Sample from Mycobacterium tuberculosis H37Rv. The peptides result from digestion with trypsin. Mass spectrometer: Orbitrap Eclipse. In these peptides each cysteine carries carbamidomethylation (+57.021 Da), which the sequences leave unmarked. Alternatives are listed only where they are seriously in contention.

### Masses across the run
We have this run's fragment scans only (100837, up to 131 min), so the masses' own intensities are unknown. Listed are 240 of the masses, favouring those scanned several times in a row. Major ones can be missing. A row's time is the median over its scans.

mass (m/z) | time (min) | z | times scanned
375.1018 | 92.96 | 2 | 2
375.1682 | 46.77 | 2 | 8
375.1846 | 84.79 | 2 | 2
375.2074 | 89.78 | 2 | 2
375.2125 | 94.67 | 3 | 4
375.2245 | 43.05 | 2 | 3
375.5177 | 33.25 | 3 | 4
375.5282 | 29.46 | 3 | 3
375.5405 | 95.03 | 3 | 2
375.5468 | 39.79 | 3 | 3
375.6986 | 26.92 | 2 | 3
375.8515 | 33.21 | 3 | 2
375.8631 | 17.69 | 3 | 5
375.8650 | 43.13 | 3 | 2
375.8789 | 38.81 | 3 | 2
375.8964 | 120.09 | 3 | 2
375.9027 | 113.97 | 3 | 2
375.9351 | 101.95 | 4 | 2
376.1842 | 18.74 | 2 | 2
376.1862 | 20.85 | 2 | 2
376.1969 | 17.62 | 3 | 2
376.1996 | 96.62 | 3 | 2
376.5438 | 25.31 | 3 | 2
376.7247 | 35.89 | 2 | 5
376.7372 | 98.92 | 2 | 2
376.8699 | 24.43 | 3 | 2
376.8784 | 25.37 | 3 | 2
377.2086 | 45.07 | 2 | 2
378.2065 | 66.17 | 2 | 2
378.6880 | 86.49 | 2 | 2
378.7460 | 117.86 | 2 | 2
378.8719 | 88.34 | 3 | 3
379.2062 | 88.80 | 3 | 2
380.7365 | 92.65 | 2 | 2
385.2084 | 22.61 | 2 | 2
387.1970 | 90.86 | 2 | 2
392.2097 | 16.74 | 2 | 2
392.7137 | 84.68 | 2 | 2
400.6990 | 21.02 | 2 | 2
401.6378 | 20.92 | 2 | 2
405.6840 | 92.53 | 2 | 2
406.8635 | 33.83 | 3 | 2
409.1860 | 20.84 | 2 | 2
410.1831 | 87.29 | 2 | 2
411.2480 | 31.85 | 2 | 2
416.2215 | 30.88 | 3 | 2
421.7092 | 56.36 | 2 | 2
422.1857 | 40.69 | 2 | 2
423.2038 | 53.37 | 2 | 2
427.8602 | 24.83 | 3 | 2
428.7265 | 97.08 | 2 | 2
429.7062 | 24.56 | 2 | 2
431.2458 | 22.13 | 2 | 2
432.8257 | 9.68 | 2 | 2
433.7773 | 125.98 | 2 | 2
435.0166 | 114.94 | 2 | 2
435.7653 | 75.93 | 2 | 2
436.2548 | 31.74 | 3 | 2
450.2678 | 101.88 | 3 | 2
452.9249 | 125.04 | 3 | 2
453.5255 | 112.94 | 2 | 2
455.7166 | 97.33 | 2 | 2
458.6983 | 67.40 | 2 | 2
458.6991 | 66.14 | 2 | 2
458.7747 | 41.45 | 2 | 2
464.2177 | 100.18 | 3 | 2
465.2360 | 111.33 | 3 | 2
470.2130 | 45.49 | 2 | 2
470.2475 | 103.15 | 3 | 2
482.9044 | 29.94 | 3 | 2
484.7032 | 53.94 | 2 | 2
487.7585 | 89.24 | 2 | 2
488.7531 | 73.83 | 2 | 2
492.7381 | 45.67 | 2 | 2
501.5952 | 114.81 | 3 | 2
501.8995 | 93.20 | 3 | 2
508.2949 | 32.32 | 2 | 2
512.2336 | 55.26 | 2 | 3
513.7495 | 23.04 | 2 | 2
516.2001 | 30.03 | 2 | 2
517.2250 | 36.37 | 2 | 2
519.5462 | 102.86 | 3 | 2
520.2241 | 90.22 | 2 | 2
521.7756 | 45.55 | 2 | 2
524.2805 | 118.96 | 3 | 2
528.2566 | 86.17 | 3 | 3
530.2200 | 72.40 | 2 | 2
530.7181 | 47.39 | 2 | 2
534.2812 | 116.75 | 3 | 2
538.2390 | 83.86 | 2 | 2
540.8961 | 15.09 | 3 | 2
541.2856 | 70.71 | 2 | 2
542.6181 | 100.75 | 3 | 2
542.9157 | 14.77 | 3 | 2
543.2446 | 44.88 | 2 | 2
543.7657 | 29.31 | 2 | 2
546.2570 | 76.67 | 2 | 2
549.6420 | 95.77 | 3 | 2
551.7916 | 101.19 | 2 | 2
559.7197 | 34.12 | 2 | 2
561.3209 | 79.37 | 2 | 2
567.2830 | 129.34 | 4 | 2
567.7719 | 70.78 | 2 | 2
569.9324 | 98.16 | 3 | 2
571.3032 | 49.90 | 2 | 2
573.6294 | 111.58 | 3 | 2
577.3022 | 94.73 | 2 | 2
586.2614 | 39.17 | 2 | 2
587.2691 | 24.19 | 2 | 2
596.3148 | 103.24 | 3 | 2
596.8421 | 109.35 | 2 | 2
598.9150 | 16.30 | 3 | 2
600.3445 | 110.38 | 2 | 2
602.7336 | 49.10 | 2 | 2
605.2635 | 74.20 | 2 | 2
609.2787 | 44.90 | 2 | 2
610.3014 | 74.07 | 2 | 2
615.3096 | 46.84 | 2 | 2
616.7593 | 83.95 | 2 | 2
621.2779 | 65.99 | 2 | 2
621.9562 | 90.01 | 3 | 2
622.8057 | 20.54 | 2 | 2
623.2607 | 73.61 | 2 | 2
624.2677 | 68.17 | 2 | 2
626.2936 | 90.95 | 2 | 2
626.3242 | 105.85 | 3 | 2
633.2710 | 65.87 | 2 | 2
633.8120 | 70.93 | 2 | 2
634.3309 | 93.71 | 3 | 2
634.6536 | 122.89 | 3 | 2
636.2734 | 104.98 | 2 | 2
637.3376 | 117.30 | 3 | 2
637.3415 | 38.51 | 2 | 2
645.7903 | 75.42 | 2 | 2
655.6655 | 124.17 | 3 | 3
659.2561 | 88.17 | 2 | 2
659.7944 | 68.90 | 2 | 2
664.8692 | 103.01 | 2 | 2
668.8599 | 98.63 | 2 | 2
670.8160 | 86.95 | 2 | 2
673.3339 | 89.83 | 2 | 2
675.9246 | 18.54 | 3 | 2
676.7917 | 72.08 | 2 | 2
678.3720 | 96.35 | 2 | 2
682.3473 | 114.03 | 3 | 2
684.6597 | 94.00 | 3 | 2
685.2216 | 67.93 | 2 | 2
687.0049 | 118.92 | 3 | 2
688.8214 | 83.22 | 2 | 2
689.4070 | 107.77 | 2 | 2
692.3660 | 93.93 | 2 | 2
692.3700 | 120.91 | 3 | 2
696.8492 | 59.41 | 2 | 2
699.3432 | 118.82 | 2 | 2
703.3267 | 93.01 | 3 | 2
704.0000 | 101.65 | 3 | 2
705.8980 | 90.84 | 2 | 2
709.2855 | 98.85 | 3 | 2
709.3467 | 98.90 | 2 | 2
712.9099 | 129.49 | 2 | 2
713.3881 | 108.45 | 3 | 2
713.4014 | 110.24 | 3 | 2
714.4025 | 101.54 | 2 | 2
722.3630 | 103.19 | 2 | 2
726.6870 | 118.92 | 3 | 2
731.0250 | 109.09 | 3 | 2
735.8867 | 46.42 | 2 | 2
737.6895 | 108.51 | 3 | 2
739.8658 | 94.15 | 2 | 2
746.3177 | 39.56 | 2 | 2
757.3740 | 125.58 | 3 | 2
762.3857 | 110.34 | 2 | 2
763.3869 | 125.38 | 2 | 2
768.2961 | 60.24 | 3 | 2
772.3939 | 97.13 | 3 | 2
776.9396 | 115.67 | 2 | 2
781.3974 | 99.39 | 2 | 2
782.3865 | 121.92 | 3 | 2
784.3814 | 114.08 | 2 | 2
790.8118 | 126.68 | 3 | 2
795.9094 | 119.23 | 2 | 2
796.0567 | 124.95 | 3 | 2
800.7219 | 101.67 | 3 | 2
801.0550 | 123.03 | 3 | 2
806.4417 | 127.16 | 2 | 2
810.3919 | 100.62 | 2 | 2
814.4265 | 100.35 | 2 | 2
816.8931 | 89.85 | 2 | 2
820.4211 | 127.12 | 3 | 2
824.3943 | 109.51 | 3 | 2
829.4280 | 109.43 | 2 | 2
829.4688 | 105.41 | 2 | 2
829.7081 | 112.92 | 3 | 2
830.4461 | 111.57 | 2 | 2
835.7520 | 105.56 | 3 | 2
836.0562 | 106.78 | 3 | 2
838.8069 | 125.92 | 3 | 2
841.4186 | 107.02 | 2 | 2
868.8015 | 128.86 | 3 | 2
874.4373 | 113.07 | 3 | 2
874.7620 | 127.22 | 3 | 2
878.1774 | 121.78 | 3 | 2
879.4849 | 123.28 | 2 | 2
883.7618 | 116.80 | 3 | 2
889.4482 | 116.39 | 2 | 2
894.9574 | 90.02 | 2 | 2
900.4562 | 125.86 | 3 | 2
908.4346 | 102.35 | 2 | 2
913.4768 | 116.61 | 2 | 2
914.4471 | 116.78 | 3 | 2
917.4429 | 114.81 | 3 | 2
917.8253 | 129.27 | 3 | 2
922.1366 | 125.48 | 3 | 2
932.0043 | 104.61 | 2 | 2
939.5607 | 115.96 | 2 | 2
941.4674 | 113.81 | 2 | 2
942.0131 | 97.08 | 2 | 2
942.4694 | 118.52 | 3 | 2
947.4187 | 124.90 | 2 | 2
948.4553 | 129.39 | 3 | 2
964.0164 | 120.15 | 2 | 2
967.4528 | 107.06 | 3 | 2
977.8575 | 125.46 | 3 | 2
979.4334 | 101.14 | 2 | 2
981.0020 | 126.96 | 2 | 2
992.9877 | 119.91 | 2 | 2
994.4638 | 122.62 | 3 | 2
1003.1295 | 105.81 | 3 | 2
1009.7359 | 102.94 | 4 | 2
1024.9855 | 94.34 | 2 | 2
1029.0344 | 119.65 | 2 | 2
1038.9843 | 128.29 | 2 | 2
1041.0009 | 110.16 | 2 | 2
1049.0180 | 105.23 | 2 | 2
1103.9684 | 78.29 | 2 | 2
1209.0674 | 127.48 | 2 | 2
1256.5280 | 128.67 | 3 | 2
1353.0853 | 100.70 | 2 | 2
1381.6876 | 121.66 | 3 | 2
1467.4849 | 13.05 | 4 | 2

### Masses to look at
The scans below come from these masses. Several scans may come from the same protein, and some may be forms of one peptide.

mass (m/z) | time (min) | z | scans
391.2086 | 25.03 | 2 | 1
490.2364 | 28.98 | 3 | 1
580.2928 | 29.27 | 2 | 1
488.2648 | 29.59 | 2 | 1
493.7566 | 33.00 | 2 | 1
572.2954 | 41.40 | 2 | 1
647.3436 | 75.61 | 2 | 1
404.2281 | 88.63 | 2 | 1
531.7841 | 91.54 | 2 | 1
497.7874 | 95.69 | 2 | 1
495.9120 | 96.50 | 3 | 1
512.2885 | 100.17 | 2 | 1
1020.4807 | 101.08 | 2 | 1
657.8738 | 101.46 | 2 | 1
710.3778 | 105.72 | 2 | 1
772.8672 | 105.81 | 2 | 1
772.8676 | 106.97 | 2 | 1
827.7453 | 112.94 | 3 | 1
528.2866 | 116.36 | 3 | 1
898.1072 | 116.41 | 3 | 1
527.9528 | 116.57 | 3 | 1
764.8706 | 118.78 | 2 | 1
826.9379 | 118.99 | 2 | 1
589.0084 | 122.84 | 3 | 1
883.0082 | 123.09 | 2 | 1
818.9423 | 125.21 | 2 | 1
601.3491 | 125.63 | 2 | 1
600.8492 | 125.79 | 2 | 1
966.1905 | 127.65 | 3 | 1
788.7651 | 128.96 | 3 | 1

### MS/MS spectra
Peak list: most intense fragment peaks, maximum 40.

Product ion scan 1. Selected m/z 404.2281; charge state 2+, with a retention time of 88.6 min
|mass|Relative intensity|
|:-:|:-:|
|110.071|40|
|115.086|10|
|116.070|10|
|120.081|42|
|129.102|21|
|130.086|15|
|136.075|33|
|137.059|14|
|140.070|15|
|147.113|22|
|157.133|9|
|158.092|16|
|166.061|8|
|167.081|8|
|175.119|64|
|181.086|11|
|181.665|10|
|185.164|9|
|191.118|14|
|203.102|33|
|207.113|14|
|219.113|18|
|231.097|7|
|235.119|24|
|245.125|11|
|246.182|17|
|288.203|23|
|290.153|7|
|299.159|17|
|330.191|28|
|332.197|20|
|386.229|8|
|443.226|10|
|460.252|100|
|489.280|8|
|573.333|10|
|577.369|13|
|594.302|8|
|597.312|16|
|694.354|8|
Match: LPHPTSR
Confidence: very strong
Assignments: 460.252 y4 | 175.119 y1 | 110.071 H immonium | 330.191 b3-H2O | 235.119 int(PH) | 299.159 y5^2+ | 597.312 y5 | 158.092 y1-NH3 | 245.125 y2-NH3 | 443.226 y4-NH3 | 694.354 y6 | 290.153 y5-H2O^2+

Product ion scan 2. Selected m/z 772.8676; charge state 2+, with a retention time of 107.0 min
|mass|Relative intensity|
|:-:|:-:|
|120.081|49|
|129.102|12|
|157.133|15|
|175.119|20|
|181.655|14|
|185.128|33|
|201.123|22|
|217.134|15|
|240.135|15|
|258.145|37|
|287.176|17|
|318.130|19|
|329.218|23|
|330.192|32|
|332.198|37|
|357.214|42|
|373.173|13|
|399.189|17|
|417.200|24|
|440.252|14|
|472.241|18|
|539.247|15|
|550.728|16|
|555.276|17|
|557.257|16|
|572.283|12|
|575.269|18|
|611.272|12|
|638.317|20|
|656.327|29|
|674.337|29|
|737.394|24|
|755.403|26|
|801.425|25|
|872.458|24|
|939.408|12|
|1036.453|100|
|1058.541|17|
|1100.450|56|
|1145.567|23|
Match: IAFLPNYDM[+15.9949]SMAR
Confidence: weak
Lower-ranked matches: IAFLPNYDMSM[+15.9949]AR [weak]
Assignments for the leading candidate: 1036.453 y9-CH4SO | 1100.450 y9 | 120.081 F immonium | 332.198 b3 | 185.128 b2 | 801.425 b7-H2O | 175.119 y1 | 550.728 y9^2+ | 157.133 a2

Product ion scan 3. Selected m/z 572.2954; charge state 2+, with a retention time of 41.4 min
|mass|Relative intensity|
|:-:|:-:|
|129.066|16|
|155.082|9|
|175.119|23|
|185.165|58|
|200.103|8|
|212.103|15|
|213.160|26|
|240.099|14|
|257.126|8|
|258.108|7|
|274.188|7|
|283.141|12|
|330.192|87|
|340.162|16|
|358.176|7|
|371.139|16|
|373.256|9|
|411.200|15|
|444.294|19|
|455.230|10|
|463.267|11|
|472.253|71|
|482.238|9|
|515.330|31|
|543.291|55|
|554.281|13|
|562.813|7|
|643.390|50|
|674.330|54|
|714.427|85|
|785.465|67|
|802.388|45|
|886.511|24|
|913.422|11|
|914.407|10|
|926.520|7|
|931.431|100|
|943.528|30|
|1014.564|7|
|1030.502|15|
Match: IVEQMAPAER
Confidence: very strong
Assignments: 931.431 y8 | 472.253 y4 | 185.165 a2 | 543.291 y5 | 674.330 y6 | 802.388 y7 | 213.160 b2 | 175.119 y1 | 1030.502 y9 | 240.099 int(EQ-H2O) | 913.422 y8-H2O | 914.407 y8-NH3 | 455.230 y4-NH3 | 258.108 int(EQ) | 358.176 y3-NH3
Further peaks fit a co-eluting peptide: GAAGTAAQAAVVR/2 at m/z 571.82, with 129.066 b2 | 200.103 b3 | 257.126 b4 | 274.188 y2 | 373.256 y3 | 444.294 y4 | 515.330 y5 | 643.390 y6 | 714.427 y7 | 785.465 y8 | 886.511 y9 | 943.528 y10 | 1014.564 y11

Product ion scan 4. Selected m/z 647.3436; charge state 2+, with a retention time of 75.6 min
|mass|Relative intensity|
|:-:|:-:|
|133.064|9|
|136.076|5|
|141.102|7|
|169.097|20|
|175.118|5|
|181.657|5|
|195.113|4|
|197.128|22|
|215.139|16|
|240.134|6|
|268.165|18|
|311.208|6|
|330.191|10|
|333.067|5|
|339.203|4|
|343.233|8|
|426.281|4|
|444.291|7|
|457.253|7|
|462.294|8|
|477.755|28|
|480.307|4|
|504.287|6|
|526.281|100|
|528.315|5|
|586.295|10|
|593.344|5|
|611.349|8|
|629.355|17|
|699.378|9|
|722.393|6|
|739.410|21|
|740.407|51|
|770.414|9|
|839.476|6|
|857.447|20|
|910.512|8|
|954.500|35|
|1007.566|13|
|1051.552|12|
Match: EIPPSAIEANPR
Confidence: very strong
Assignments: 526.281 y10^2+ | 954.500 y9 | 477.755 y9^2+ | 857.447 y8 | 215.139 a2 | 1051.552 y10 | 586.295 y5 | 770.414 y7 | 699.378 y6 | 457.253 y4 | 175.118 y1 | 195.113 int(PP)

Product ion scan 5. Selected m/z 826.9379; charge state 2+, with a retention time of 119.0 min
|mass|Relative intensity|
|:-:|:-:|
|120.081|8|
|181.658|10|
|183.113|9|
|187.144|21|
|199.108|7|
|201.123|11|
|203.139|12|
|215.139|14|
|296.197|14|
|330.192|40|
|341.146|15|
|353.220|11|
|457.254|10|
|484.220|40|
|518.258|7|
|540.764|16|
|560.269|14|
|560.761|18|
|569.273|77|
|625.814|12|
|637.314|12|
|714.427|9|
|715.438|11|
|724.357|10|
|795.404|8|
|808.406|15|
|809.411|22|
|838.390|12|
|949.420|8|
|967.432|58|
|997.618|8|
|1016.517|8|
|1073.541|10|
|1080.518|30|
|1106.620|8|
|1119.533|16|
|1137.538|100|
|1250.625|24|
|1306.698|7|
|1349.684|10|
Match: HPM[+15.9949]LAASNELGLVTLA
Confidence: very strong
Assignments: 1137.538 b11 | 569.273 b11^2+ | 967.432 b9 | 484.220 b9^2+ | 1080.518 b10 | 1250.625 b12 | 187.144 int(TL-CO) | 560.761 b11-NH3^2+ | 540.764 b10^2+ | 1119.533 b11-H2O | 560.269 b11-H2O^2+ | 215.139 int(TL) | 625.814 b12^2+ | 637.314 b6 | 203.139 y2 | 838.390 b8 | 201.123 int(VT) | 1073.541 b11-CH4SO | 1349.684 b13 | 183.113 int(VT-H2O) | 1016.517 b10-CH4SO | 949.420 b9-H2O

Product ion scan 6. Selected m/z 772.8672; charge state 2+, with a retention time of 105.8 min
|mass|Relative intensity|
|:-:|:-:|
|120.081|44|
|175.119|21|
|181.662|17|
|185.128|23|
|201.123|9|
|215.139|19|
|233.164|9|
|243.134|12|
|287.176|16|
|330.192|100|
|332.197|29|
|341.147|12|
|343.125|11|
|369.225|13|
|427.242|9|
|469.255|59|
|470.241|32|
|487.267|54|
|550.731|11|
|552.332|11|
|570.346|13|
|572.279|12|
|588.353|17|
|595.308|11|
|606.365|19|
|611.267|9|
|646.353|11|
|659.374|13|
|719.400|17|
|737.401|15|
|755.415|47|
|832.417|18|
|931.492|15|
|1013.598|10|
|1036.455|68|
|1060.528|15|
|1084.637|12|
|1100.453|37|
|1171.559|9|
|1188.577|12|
Match: IAFLPNYDM[+15.9949]SMAR
Confidence: weak
Lower-ranked matches: IAFLPNYDMSM[+15.9949]AR [very weak]
Assignments for the leading candidate: 1036.455 y9-CH4SO | 120.081 F immonium | 1100.453 y9 | 332.197 b3 | 185.128 b2 | 175.119 y1 | 550.731 y9^2+ | 611.267 y5

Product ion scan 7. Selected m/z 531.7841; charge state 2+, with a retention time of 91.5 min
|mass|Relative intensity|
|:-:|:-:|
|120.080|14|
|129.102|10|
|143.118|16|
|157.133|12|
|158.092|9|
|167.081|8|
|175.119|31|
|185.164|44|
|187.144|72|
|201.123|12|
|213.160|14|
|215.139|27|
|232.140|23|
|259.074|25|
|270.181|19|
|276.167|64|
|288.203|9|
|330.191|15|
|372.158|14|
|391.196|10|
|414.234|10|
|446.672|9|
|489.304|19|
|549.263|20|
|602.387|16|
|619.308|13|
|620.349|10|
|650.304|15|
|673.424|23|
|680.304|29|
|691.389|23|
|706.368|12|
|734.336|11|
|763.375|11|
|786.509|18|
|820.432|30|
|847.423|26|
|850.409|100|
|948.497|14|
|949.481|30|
Match: IVGLMTTDGR
Confidence: very strong
Assignments: 850.409 y8 | 185.164 a2 | 175.119 y1 | 949.481 y9 | 680.304 y6 | 232.140 y2 | 549.263 y5 | 270.181 b3 | 213.160 b2 | 158.092 y1-NH3

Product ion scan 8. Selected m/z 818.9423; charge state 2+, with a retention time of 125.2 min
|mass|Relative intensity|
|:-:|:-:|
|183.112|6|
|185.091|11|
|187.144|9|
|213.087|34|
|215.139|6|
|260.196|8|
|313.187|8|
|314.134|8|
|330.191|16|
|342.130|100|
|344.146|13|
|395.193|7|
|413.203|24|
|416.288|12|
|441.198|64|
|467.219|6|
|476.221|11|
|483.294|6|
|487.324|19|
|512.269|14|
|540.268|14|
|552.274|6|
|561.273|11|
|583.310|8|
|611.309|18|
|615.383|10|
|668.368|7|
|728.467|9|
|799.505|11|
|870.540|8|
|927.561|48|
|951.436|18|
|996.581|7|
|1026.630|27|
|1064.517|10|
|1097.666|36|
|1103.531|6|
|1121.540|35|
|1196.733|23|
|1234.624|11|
Against scan 5, this peptide measures about 15.99 Da lighter. Moved by the same mass, divided by the ion's charge: scan 5's b9 to 951.436, b9^2+ to 476.221, b10 to 1064.517, b11 to 1121.540, b11^2+ to 561.273.
Match: HPMLAASNELGLVTLA
Confidence: strong
Assignments: 1121.540 b11 | 951.436 b9 | 476.221 b9^2+ | 561.273 b11^2+ | 1234.624 b12 | 1064.517 b10 | 1103.531 b11-H2O | 467.219 b9-H2O^2+ | 552.274 b11-H2O^2+

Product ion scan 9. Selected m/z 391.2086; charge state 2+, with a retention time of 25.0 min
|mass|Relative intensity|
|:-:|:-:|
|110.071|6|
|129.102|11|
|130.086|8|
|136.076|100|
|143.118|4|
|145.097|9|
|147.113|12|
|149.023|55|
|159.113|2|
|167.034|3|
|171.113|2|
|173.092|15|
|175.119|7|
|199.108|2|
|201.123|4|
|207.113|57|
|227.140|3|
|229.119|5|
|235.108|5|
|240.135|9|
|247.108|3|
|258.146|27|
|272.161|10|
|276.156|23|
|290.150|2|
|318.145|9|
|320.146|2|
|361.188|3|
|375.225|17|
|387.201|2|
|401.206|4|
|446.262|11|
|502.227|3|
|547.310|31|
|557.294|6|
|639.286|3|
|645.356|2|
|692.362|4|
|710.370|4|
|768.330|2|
Match: AYTAVEK
Confidence: very strong
Assignments: 136.076 Y immonium | 207.113 a2 | 547.310 y5 | 258.146 y2-H2O | 276.156 y2 | 375.225 y3 | 173.092 int(TA) | 147.113 y1 | 129.102 y1-H2O | 446.262 y4 | 272.161 int(TAV) | 318.145 b3-H2O | 145.097 int(TA-CO) | 130.086 y1-NH3 | 235.108 b2 | 229.119 int(VE) | 692.362 y6-H2O | 401.206 int(TAVE) | 710.370 y6 | 201.123 int(VE-CO) | 143.118 int(AV-CO) | 171.113 int(AV)

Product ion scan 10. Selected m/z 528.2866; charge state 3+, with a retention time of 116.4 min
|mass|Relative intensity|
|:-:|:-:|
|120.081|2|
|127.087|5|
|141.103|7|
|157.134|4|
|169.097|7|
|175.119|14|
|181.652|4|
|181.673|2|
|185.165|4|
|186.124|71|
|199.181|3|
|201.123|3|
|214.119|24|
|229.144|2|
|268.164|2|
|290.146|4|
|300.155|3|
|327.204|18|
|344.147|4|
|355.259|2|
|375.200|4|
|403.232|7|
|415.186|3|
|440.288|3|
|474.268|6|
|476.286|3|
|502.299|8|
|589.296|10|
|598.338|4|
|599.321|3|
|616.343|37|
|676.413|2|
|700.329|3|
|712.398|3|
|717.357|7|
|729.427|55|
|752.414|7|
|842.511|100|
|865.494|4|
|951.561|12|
Match: KPIQMPGLQDVAER isolated at M+1
Confidence: strong
Assignments: 175.119 y1 | 589.296 y5 | 752.414 b7 | 717.357 y6 | 474.268 y4 | 865.494 b8 | 598.338 b5 | 375.200 y3 | 700.329 y6-NH3

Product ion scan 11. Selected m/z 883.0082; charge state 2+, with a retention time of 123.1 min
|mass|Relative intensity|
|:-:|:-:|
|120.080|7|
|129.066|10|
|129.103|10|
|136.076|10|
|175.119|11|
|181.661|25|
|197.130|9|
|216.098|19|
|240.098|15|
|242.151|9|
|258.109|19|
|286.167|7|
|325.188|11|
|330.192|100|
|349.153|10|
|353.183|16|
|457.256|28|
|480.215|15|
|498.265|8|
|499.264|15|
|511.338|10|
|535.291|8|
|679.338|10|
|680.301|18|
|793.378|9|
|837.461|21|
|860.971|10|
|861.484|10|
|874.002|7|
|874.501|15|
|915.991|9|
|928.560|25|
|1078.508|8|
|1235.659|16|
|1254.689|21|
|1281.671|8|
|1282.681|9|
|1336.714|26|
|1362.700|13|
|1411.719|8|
Match: LAGLRPNDVTVQGVLGR
Confidence: strong
Assignments: 928.560 y9 | 1254.689 y12 | 837.461 b8 | 874.501 p-NH3^2+ | 175.119 y1 | 511.338 b5 | 242.151 b3 | 874.002 p-H2O^2+

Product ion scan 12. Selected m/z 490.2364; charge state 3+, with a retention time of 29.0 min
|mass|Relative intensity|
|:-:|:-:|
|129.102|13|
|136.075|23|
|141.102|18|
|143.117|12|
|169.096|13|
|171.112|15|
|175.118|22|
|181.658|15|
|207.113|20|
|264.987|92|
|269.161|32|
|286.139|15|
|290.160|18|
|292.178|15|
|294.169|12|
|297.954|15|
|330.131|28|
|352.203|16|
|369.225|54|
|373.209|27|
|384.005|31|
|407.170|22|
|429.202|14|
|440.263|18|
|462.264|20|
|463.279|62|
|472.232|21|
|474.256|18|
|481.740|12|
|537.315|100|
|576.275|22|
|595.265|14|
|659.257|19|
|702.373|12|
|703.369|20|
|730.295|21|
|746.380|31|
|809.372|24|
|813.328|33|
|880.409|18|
Match: [-17.0265]-QAHHSDATTPAPPR
Confidence: strong
Assignments: 537.315 y5 | 369.225 y3 | 813.328 b8-H2O | 269.161 y5^2+ | 330.131 b6^2+ | 175.118 y1 | 407.170 b8-H2O^2+ | 730.295 b7 | 659.257 b6 | 440.263 y4

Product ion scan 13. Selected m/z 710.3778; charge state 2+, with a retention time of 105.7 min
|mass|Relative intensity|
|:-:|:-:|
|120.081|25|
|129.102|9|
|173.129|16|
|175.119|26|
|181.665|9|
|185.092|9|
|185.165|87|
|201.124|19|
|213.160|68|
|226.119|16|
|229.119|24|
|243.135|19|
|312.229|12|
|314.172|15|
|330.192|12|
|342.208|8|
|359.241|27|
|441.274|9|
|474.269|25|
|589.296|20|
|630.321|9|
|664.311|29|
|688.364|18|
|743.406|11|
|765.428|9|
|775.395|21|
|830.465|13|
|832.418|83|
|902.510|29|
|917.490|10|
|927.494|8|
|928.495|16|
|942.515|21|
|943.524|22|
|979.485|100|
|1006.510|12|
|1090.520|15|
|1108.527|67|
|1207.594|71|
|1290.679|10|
Match: IVVEFGSVDDLAR
Confidence: very strong
Assignments: 979.485 y9 | 185.165 a2 | 832.418 y8 | 1207.594 y11 | 213.160 b2 | 1108.527 y10 | 359.241 y3 | 175.119 y1 | 474.269 y4 | 120.081 F immonium | 229.119 int(VE) | 775.395 y7 | 589.296 y5 | 201.124 int(VE-CO) | 688.364 y6 | 1090.520 y10-H2O | 312.229 b3 | 441.274 b4

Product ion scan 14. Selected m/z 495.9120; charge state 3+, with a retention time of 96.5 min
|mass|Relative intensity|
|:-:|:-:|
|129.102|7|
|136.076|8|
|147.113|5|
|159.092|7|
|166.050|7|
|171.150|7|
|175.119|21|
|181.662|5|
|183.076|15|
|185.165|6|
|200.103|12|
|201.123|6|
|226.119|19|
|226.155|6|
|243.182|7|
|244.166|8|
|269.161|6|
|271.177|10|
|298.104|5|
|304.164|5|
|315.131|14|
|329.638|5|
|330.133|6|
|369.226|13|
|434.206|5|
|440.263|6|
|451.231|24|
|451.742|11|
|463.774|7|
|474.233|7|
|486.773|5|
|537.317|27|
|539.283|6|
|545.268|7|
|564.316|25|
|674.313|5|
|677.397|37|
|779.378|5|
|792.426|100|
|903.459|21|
Compared with scan 12, this peptide measures about 17.03 Da heavier. Recurring here: that scan's y1, y3, y4, y5 and y5^2+.
Match: QAHHSDATTPAPPR
Confidence: strong
Assignments: 537.317 y5 | 175.119 y1 | 183.076 b2-NH3 | 369.226 y3 | 200.103 b2 | 330.133 b6-NH3^2+ | 269.161 y5^2+ | 440.263 y4 | 329.638 b6-H2O^2+
Further peaks fit a co-eluting peptide: AQDLLFER/2 at m/z 496.26, with 304.164 y2 | 315.131 b3 | 451.231 y3 | 564.316 y4 | 677.397 y5 | 792.426 y6

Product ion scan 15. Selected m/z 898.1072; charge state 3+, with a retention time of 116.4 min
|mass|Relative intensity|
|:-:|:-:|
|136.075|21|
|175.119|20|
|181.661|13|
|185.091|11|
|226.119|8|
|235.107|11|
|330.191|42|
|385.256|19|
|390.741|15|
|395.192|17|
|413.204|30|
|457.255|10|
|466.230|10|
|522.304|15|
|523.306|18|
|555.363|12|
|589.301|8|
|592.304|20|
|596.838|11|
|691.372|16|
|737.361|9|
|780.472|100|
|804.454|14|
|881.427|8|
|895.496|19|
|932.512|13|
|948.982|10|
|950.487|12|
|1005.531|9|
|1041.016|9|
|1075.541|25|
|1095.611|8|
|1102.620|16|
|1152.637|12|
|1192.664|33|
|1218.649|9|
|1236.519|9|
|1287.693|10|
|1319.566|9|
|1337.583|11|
Match: [-17.0265]-QSLTADGWQHETYPSLDPQGLPLR
Confidence: strong
Assignments: 780.472 y7 | 1192.664 y11 | 413.204 b4 | 136.075 Y immonium | 175.119 y1 | 385.256 y3 | 895.496 y8 | 395.192 b4-H2O | 390.741 y7^2+ | 555.363 y5 | 596.838 y11^2+ | 1337.583 b12 | 185.091 int(PS) | 466.230 b5-H2O | 1236.519 b11 | 1319.566 b12-H2O | 1095.611 y10 | 226.119 int(PQ)
Further peaks fit a co-eluting peptide: DFVAGVAQSCEELGQGLQLVSVGSSR/3 at m/z 898.44, with 589.301 b6 | 592.304 y6 | 691.372 y7 | 804.454 y8 | 932.512 y9 | 1102.620 y11 | 1287.693 y13

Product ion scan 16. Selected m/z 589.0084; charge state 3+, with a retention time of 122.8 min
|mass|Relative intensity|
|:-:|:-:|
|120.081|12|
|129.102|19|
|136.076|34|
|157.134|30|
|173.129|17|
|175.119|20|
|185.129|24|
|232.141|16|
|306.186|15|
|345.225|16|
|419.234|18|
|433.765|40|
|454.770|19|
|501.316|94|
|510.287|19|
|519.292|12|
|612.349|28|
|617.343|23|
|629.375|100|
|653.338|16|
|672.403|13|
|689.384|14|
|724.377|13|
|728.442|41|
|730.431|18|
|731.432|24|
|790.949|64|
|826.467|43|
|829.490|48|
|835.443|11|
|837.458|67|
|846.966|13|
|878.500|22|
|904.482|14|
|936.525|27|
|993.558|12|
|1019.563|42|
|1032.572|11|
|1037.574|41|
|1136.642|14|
Match: LAGLRPNDVTVQGVLGR
Confidence: very strong
Assignments: 629.375 y6 | 501.316 y5 | 837.458 b8 | 790.949 y15^2+ | 829.490 y8 | 826.467 y16^2+ | 1019.563 b10-H2O | 1037.574 b10 | 728.442 y7 | 157.134 a2 | 612.349 y6-NH3 | 936.525 b9 | 185.129 b2 | 175.119 y1 | 510.287 b10-H2O^2+ | 419.234 b8^2+ | 345.225 y3 | 232.141 y2 | 1136.642 b11 | 519.292 b10^2+

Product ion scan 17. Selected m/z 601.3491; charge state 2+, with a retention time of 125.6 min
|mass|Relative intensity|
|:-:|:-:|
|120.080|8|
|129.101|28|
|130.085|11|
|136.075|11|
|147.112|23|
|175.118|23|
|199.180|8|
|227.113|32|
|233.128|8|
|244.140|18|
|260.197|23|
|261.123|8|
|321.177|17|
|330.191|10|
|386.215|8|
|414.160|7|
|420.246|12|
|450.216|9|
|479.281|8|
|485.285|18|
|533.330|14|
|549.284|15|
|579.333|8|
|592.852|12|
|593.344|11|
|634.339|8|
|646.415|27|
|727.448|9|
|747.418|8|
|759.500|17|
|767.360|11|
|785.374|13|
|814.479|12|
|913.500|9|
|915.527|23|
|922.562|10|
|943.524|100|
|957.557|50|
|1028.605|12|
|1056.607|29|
Match: SRPLITNMIR isolated at M+1
Confidence: very strong
Assignments: 957.557 y8 | 227.113 b2-NH3 | 175.118 y1 | 244.140 b2 | 913.500 b8 | 634.339 y5 | 479.281 y8^2+ | 747.418 y6

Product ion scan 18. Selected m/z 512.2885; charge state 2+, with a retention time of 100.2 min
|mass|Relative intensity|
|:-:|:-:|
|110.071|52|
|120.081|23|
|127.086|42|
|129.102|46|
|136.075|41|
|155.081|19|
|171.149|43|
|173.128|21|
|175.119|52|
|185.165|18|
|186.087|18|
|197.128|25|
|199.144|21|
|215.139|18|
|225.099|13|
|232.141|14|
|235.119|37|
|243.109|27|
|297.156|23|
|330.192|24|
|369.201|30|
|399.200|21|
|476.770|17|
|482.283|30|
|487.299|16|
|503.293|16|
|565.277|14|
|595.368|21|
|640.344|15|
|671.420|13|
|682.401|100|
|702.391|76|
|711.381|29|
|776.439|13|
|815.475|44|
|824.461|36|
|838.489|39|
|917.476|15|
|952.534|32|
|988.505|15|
Match: ANGVSLLHGR
Confidence: very strong
Assignments: 682.401 y6 | 175.119 y1 | 110.071 H immonium | 838.489 y8 | 952.534 y9 | 482.283 y4 | 369.201 y3 | 243.109 b3 | 595.368 y5 | 186.087 b2 | 476.770 y9^2+ | 232.141 y2 | 225.099 b3-H2O
Further peaks fit a co-eluting peptide: VVLALQHDK/2 at m/z 511.80, with 199.144 b2 | 399.200 y3 | 640.344 y5 | 711.381 y6 | 824.461 y7

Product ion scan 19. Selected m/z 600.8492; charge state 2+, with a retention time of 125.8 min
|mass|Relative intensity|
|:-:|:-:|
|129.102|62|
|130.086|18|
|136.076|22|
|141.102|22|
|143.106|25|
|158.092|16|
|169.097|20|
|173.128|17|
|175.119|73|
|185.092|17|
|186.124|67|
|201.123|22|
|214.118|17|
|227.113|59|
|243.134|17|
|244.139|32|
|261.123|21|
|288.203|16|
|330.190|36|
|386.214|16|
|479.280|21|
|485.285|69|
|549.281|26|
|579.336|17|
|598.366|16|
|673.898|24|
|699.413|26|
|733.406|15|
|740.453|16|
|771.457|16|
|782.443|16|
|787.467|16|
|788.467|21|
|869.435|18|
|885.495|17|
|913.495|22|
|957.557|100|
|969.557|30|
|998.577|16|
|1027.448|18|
Match: SRPLITNMIR
Confidence: strong
Assignments: 957.557 y8 | 175.119 y1 | 227.113 b2-NH3 | 244.139 b2 | 913.495 b8 | 479.280 y8^2+ | 885.495 a8 | 288.203 y2 | 158.092 y1-NH3 | 782.443 b7

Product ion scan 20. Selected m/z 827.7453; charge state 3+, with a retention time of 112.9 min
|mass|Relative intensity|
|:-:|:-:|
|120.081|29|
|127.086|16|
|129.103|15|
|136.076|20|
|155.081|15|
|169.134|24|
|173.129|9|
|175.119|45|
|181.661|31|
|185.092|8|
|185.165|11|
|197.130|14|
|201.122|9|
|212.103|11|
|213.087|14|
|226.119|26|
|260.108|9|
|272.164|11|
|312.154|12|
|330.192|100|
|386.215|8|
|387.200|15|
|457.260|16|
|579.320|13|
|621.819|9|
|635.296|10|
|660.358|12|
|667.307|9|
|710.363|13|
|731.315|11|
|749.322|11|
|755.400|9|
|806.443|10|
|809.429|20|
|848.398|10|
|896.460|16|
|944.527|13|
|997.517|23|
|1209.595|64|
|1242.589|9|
Match: M[+15.9949]GSATADVVIGGPVPDTSVMGAIYR isolated at M+1
Confidence: strong
Assignments: 1209.595 y11 | 175.119 y1 | 997.517 y9 | 809.429 y7 | 136.076 Y immonium | 896.460 y8 | 579.320 y5 | 710.363 y6 | 312.154 int(VPD) | 731.315 b8-H2O | 212.103 int(GGP) | 749.322 b8 | 848.398 b9 | 260.108 int(MGA)

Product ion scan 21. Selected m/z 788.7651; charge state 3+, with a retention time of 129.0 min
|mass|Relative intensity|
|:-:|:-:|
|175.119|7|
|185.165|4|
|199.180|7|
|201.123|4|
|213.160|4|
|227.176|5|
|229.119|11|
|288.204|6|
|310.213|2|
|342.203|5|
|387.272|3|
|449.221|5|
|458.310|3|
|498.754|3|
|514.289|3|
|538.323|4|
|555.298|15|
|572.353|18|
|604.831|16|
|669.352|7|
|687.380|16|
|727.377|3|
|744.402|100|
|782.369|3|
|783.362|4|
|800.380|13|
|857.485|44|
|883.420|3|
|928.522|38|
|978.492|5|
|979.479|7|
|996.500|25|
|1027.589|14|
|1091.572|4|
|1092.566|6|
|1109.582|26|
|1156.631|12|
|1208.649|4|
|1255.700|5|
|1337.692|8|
Match: LLTDANGDPVLVEVALGDNAVLR
Confidence: very strong
Assignments: 744.402 y7 | 857.485 y8 | 928.522 y9 | 1109.582 b11 | 996.500 b10 | 572.353 y5 | 687.380 y6 | 1027.589 y10 | 800.380 b8 | 1156.631 y11 | 229.119 int(VE) | 1337.692 b13 | 175.119 y1 | 199.180 a2 | 979.479 b10-NH3 | 1092.566 b11-NH3 | 288.204 y2 | 342.203 int(LVE) | 227.176 b2 | 978.492 b10-H2O | 1255.700 y12 | 1091.572 b11-H2O | 1208.649 b12 | 213.160 int(VL) | 201.123 int(VE-CO) | 538.323 int(PVLVE) | 185.165 int(VL-CO) | 727.377 y7-NH3 | 387.272 y3 | 782.369 b8-H2O | 514.289 b5 | 458.310 y4 | 310.213 b3-H2O

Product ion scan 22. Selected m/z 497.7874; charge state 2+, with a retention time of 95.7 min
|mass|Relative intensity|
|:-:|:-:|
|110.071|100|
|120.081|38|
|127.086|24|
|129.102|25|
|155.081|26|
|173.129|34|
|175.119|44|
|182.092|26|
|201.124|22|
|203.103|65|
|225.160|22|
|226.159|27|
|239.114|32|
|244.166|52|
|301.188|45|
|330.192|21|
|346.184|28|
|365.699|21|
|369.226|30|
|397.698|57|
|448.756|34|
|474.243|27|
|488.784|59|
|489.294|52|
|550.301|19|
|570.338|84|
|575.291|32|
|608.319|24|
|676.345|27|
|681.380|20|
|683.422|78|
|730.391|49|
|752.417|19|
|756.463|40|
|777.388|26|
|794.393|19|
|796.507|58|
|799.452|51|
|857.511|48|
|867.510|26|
Match: HTLQTLGPK
Confidence: very strong
Assignments: 110.071 H immonium | 488.784 p-H2O^2+ | 244.166 y2 | 857.511 y8 | 301.188 y3 | 756.463 y7 | 239.114 b2 | 129.102 y1-H2O

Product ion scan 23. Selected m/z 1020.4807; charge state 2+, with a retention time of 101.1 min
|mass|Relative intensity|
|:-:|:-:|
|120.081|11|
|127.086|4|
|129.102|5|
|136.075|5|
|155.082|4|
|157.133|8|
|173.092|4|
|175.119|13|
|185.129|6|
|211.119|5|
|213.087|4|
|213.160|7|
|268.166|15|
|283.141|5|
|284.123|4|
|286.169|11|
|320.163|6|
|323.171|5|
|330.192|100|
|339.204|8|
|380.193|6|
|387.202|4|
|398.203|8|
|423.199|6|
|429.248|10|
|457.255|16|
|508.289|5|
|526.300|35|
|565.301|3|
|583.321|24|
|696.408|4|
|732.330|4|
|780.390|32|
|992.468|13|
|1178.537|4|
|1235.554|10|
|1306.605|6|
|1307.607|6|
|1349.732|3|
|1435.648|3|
Match: ALTAFTEAGGEPDARYEIE
Confidence: strong
Assignments: 780.390 y6 | 268.166 b3-H2O | 992.468 y8 | 120.081 F immonium | 1235.554 y11 | 157.133 a2 | 339.204 b4-H2O | 1307.607 y12 isotope | 185.129 b2 | 320.163 int(TAF) | 1306.605 y12 | 136.075 Y immonium | 1178.537 y10 | 732.330 int(PDARYE) | 284.123 int(GEP) | 1435.648 y13

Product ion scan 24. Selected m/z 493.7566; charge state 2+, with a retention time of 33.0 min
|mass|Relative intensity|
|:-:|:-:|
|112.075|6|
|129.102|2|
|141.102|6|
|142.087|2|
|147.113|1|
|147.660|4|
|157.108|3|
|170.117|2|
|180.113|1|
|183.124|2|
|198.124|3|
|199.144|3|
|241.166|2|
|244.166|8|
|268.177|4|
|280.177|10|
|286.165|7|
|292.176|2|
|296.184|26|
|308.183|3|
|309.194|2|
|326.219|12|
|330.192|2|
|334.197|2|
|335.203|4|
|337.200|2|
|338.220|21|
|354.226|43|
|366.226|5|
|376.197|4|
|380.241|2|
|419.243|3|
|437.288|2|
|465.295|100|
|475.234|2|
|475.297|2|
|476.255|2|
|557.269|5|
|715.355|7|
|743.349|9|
Match: RAEEAWPK
Confidence: strong
Assignments: 743.349 b6 | 244.166 y2 | 715.355 a6 | 557.269 b5 | 129.102 y1-H2O | 147.113 y1

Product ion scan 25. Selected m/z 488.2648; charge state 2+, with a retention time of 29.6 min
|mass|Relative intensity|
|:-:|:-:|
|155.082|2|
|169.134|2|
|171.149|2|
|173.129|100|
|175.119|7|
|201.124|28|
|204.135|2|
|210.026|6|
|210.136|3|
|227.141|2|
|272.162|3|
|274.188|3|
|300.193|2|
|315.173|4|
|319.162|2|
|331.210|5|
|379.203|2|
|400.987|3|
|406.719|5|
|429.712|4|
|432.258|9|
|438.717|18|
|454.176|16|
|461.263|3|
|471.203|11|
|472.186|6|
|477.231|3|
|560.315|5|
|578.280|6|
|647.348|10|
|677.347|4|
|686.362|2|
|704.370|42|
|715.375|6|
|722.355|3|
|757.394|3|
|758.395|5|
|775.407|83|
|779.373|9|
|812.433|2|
Match: SLAGSQTGVR
Confidence: very strong
Assignments: 173.129 a2 | 775.407 y8 | 704.370 y7 | 201.124 b2 | 647.348 y6 | 432.258 y4 | 175.119 y1 | 560.315 y5 | 331.210 y3 | 315.173 y6-H2O^2+ | 272.162 b3 | 757.394 y8-H2O | 274.188 y2 | 686.362 y7-H2O | 379.203 y8-H2O^2+

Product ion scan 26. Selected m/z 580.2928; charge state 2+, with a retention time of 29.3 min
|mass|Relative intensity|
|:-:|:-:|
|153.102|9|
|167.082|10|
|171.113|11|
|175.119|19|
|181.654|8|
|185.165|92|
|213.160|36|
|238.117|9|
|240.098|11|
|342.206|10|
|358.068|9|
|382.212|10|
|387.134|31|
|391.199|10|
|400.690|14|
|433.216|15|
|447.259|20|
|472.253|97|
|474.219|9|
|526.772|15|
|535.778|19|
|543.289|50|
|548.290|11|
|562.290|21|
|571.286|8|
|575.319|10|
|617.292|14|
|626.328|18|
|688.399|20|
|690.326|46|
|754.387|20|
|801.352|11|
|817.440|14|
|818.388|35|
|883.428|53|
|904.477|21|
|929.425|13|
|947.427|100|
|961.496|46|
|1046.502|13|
Compared with scan 3, the neutral mass is about 15.99 Da heavier. The peaks in common include scan 3's b2, y1, y4 and y5. Moved by the same mass: scan 3's y6 to 690.326, y7 to 818.388, y8 to 947.427, y9 to 1046.502.
Match: IVEQM[+15.9949]APAER
Confidence: very strong
Assignments: 947.427 y8 | 472.253 y4 | 185.165 a2 | 883.428 y8-CH4SO | 543.289 y5 | 690.326 y6 | 213.160 b2 | 818.388 y7 | 754.387 y7-CH4SO | 175.119 y1 | 626.328 y6-CH4SO | 400.690 y7-H2O^2+ | 617.292 b5 | 1046.502 y9 | 929.425 y8-H2O | 801.352 y7-NH3 | 342.206 b3 | 474.219 y8^2+ | 571.286 p-H2O^2+

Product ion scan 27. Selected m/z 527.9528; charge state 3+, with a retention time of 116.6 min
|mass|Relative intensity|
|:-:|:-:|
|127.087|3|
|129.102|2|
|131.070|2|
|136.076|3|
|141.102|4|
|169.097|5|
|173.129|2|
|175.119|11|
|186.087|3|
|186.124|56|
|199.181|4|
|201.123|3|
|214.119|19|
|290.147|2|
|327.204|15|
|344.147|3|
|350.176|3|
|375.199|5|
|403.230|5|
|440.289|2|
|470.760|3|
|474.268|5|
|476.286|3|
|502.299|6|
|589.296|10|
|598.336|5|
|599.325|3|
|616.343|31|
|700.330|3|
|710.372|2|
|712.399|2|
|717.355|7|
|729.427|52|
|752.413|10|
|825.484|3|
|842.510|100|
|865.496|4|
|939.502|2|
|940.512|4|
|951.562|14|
Match: KPIQMPGLQDVAER
Confidence: strong
Assignments: 175.119 y1 | 752.413 b7 | 589.296 y5 | 717.355 y6 | 474.268 y4 | 375.199 y3 | 598.336 b5 | 865.496 b8 | 350.176 y6-H2O^2+ | 700.330 y6-NH3
Further peaks fit a co-eluting peptide: NVLLNVIDR/2 at m/z 528.31, with 214.119 b2 | 290.147 y2 | 327.204 b3 | 403.230 y3 | 440.289 b4 | 502.299 y4 | 616.343 y5 | 729.427 y6 | 842.510 y7

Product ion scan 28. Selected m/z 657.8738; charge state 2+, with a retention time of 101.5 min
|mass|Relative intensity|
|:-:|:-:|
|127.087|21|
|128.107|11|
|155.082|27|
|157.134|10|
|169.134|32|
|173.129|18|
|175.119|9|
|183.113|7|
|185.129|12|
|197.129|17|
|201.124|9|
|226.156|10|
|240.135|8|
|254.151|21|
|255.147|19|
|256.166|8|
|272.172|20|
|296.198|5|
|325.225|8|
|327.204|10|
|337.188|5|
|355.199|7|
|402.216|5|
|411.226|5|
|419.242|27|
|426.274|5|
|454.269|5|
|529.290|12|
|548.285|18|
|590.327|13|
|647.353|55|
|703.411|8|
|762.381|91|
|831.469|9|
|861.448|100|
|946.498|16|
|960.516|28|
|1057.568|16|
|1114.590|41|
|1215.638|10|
Match: LAALDQLSTNLR
Confidence: strong
Assignments: 946.498 y8 | 590.327 y5 | 185.129 b2 | 157.134 a2 | 175.119 y1 | 831.469 y7 | 703.411 y6 | 256.166 b3
Further peaks fit a co-eluting peptide: VTGPVVDVEFPR/2 at m/z 657.86, with 201.124 b2 | 272.172 y2 | 355.199 b4 | 419.242 y3 | 454.269 b5 | 548.285 y4 | 647.353 y5 | 762.381 y6 | 861.448 y7 | 960.516 y8 | 1057.568 y9 | 1114.590 y10 | 1215.638 y11

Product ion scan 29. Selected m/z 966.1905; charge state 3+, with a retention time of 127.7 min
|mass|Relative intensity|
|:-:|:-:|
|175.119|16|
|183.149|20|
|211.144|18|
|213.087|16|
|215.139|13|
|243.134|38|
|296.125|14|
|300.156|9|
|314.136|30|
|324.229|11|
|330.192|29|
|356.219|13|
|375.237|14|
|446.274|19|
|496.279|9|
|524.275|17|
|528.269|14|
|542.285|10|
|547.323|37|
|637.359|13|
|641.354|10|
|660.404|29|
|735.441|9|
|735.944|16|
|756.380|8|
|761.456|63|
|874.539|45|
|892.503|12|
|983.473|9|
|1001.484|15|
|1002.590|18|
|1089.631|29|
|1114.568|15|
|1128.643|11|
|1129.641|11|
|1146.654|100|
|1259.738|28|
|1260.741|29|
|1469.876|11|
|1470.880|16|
Match: IEIADVDSTGLPDTPLLGSQLTLTATVR
Confidence: very strong
Assignments: 1146.654 y11 | 761.456 y7 | 874.539 y8 | 243.134 b2 | 547.323 y5 | 314.136 int(PDT) | 1089.631 y10 | 1260.741 y12 isotope | 660.404 y6 | 1259.738 y12 | 183.149 int(LP-CO) | 446.274 y4 | 211.144 int(LP) | 1002.590 y9 | 524.275 b5-H2O | 213.087 int(PD) | 1470.880 y14 isotope | 175.119 y1 | 735.944 y14^2+ isotope | 1114.568 b11 | 1001.484 b10 | 375.237 y3 | 296.125 int(PDT-H2O) | 215.139 a2 | 356.219 b3 | 637.359 int(PDTPLL) | 1129.641 y11-H2O isotope | 324.229 int(PLL) | 1469.876 y14 | 1128.643 y11-H2O | 542.285 b5 | 641.354 b6 | 983.473 b10-H2O | 735.441 y14^2+ | 300.156 int(IAD) | 756.380 b7

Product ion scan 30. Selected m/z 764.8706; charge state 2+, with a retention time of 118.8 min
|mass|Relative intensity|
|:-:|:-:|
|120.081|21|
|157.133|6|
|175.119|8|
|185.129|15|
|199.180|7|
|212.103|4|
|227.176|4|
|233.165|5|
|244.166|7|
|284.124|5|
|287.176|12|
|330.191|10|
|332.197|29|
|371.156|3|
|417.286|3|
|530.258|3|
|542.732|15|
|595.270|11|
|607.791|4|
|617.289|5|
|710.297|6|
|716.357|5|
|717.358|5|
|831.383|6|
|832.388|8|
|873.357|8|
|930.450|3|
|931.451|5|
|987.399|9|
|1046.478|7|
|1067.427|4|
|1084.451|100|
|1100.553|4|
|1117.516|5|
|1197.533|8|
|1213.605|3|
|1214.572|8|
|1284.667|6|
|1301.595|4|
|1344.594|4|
Match: IAFLPNYDMSMAR
Confidence: very strong
Assignments: 1084.451 y9 | 332.197 b3 | 120.081 F immonium | 542.732 y9^2+ | 185.129 b2 | 595.270 y5 | 987.399 y8 | 873.357 y7 | 1197.533 y10 | 175.119 y1 | 710.297 y6 | 157.133 a2 | 1344.594 y11 | 1067.427 y9-NH3 | 212.103 int(PN)

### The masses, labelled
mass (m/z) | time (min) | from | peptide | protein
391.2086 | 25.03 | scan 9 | AYTAVEK | glgP
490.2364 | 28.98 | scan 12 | [-17.0265]-QAHHSDATTPAPPR | parB
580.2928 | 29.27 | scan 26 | IVEQM[+15.9949]APAER | Probable transcriptional regulatory protein (P71672)
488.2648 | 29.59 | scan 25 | SLAGSQTGVR | parB
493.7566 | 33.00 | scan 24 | RAEEAWPK | glgP
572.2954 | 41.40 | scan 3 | IVEQMAPAER | Probable transcriptional regulatory protein (P71672)
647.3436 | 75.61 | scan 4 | EIPPSAIEANPR | parB
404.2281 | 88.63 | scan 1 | LPHPTSR | Probable transcriptional regulatory protein (P71672)
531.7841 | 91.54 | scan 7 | IVGLMTTDGR | parB
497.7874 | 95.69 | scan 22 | HTLQTLGPK | glgP
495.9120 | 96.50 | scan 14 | QAHHSDATTPAPPR | parB
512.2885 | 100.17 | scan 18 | ANGVSLLHGR | glgP
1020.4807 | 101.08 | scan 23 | ALTAFTEAGGEPDARYEIE | Probable transcriptional regulatory protein (P71672)
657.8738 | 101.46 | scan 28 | LAALDQLSTNLR | glgP
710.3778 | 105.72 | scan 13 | IVVEFGSVDDLAR | parB
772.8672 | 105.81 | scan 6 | IAFLPNYDM[+15.9949]SMAR (site uncertain) | glgP
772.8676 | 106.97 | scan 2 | IAFLPNYDM[+15.9949]SMAR (site uncertain) | glgP
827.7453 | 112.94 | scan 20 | M[+15.9949]GSATADVVIGGPVPDTSVMGAIYR isolated at M+1 | parB
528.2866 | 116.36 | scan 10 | KPIQMPGLQDVAER isolated at M+1 | parB
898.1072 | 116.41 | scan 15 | [-17.0265]-QSLTADGWQHETYPSLDPQGLPLR | glgP
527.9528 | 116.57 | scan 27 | KPIQMPGLQDVAER | parB
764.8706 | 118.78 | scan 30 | IAFLPNYDMSMAR | glgP
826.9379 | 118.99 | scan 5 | HPM[+15.9949]LAASNELGLVTLA | glgP
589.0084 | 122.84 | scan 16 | LAGLRPNDVTVQGVLGR | glgP
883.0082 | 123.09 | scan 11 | LAGLRPNDVTVQGVLGR | glgP
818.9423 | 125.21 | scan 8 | HPMLAASNELGLVTLA | glgP
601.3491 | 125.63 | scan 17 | SRPLITNMIR isolated at M+1 | parB
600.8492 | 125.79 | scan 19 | SRPLITNMIR | parB
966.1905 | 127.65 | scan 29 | IEIADVDSTGLPDTPLLGSQLTLTATVR | glgP
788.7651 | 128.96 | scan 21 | LLTDANGDPVLVEVALGDNAVLR | glgP

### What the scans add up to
- Scans 1, 3, 23 and 26: 3 peptides of Probable transcriptional regulatory protein (Rv1404, P71672). These scans cover residues 92-98, 127-136 and 142-160 of its 160 residues.
- Scans 2, 5, 6, 8, 9, 11, 15, 16, 18, 21, 22, 24, 28, 29 and 30: 11 peptides of Glycogen phosphorylase (glgP, P9WMW1). These scans cover residues 17-28, 165-211, 270-276, 389-398, 580-592, 696-704, 746-798 and 848-863 of its 863 residues.
- Scans 4, 7, 10, 12, 13, 14, 17, 19, 20, 25 and 27: 8 peptides of Probable chromosome-partitioning protein ParB (parB, P9WIJ9). These scans cover residues 37-73, 104-113, 190-199, 265-278, 280-293 and 313-335 of its 344 residues.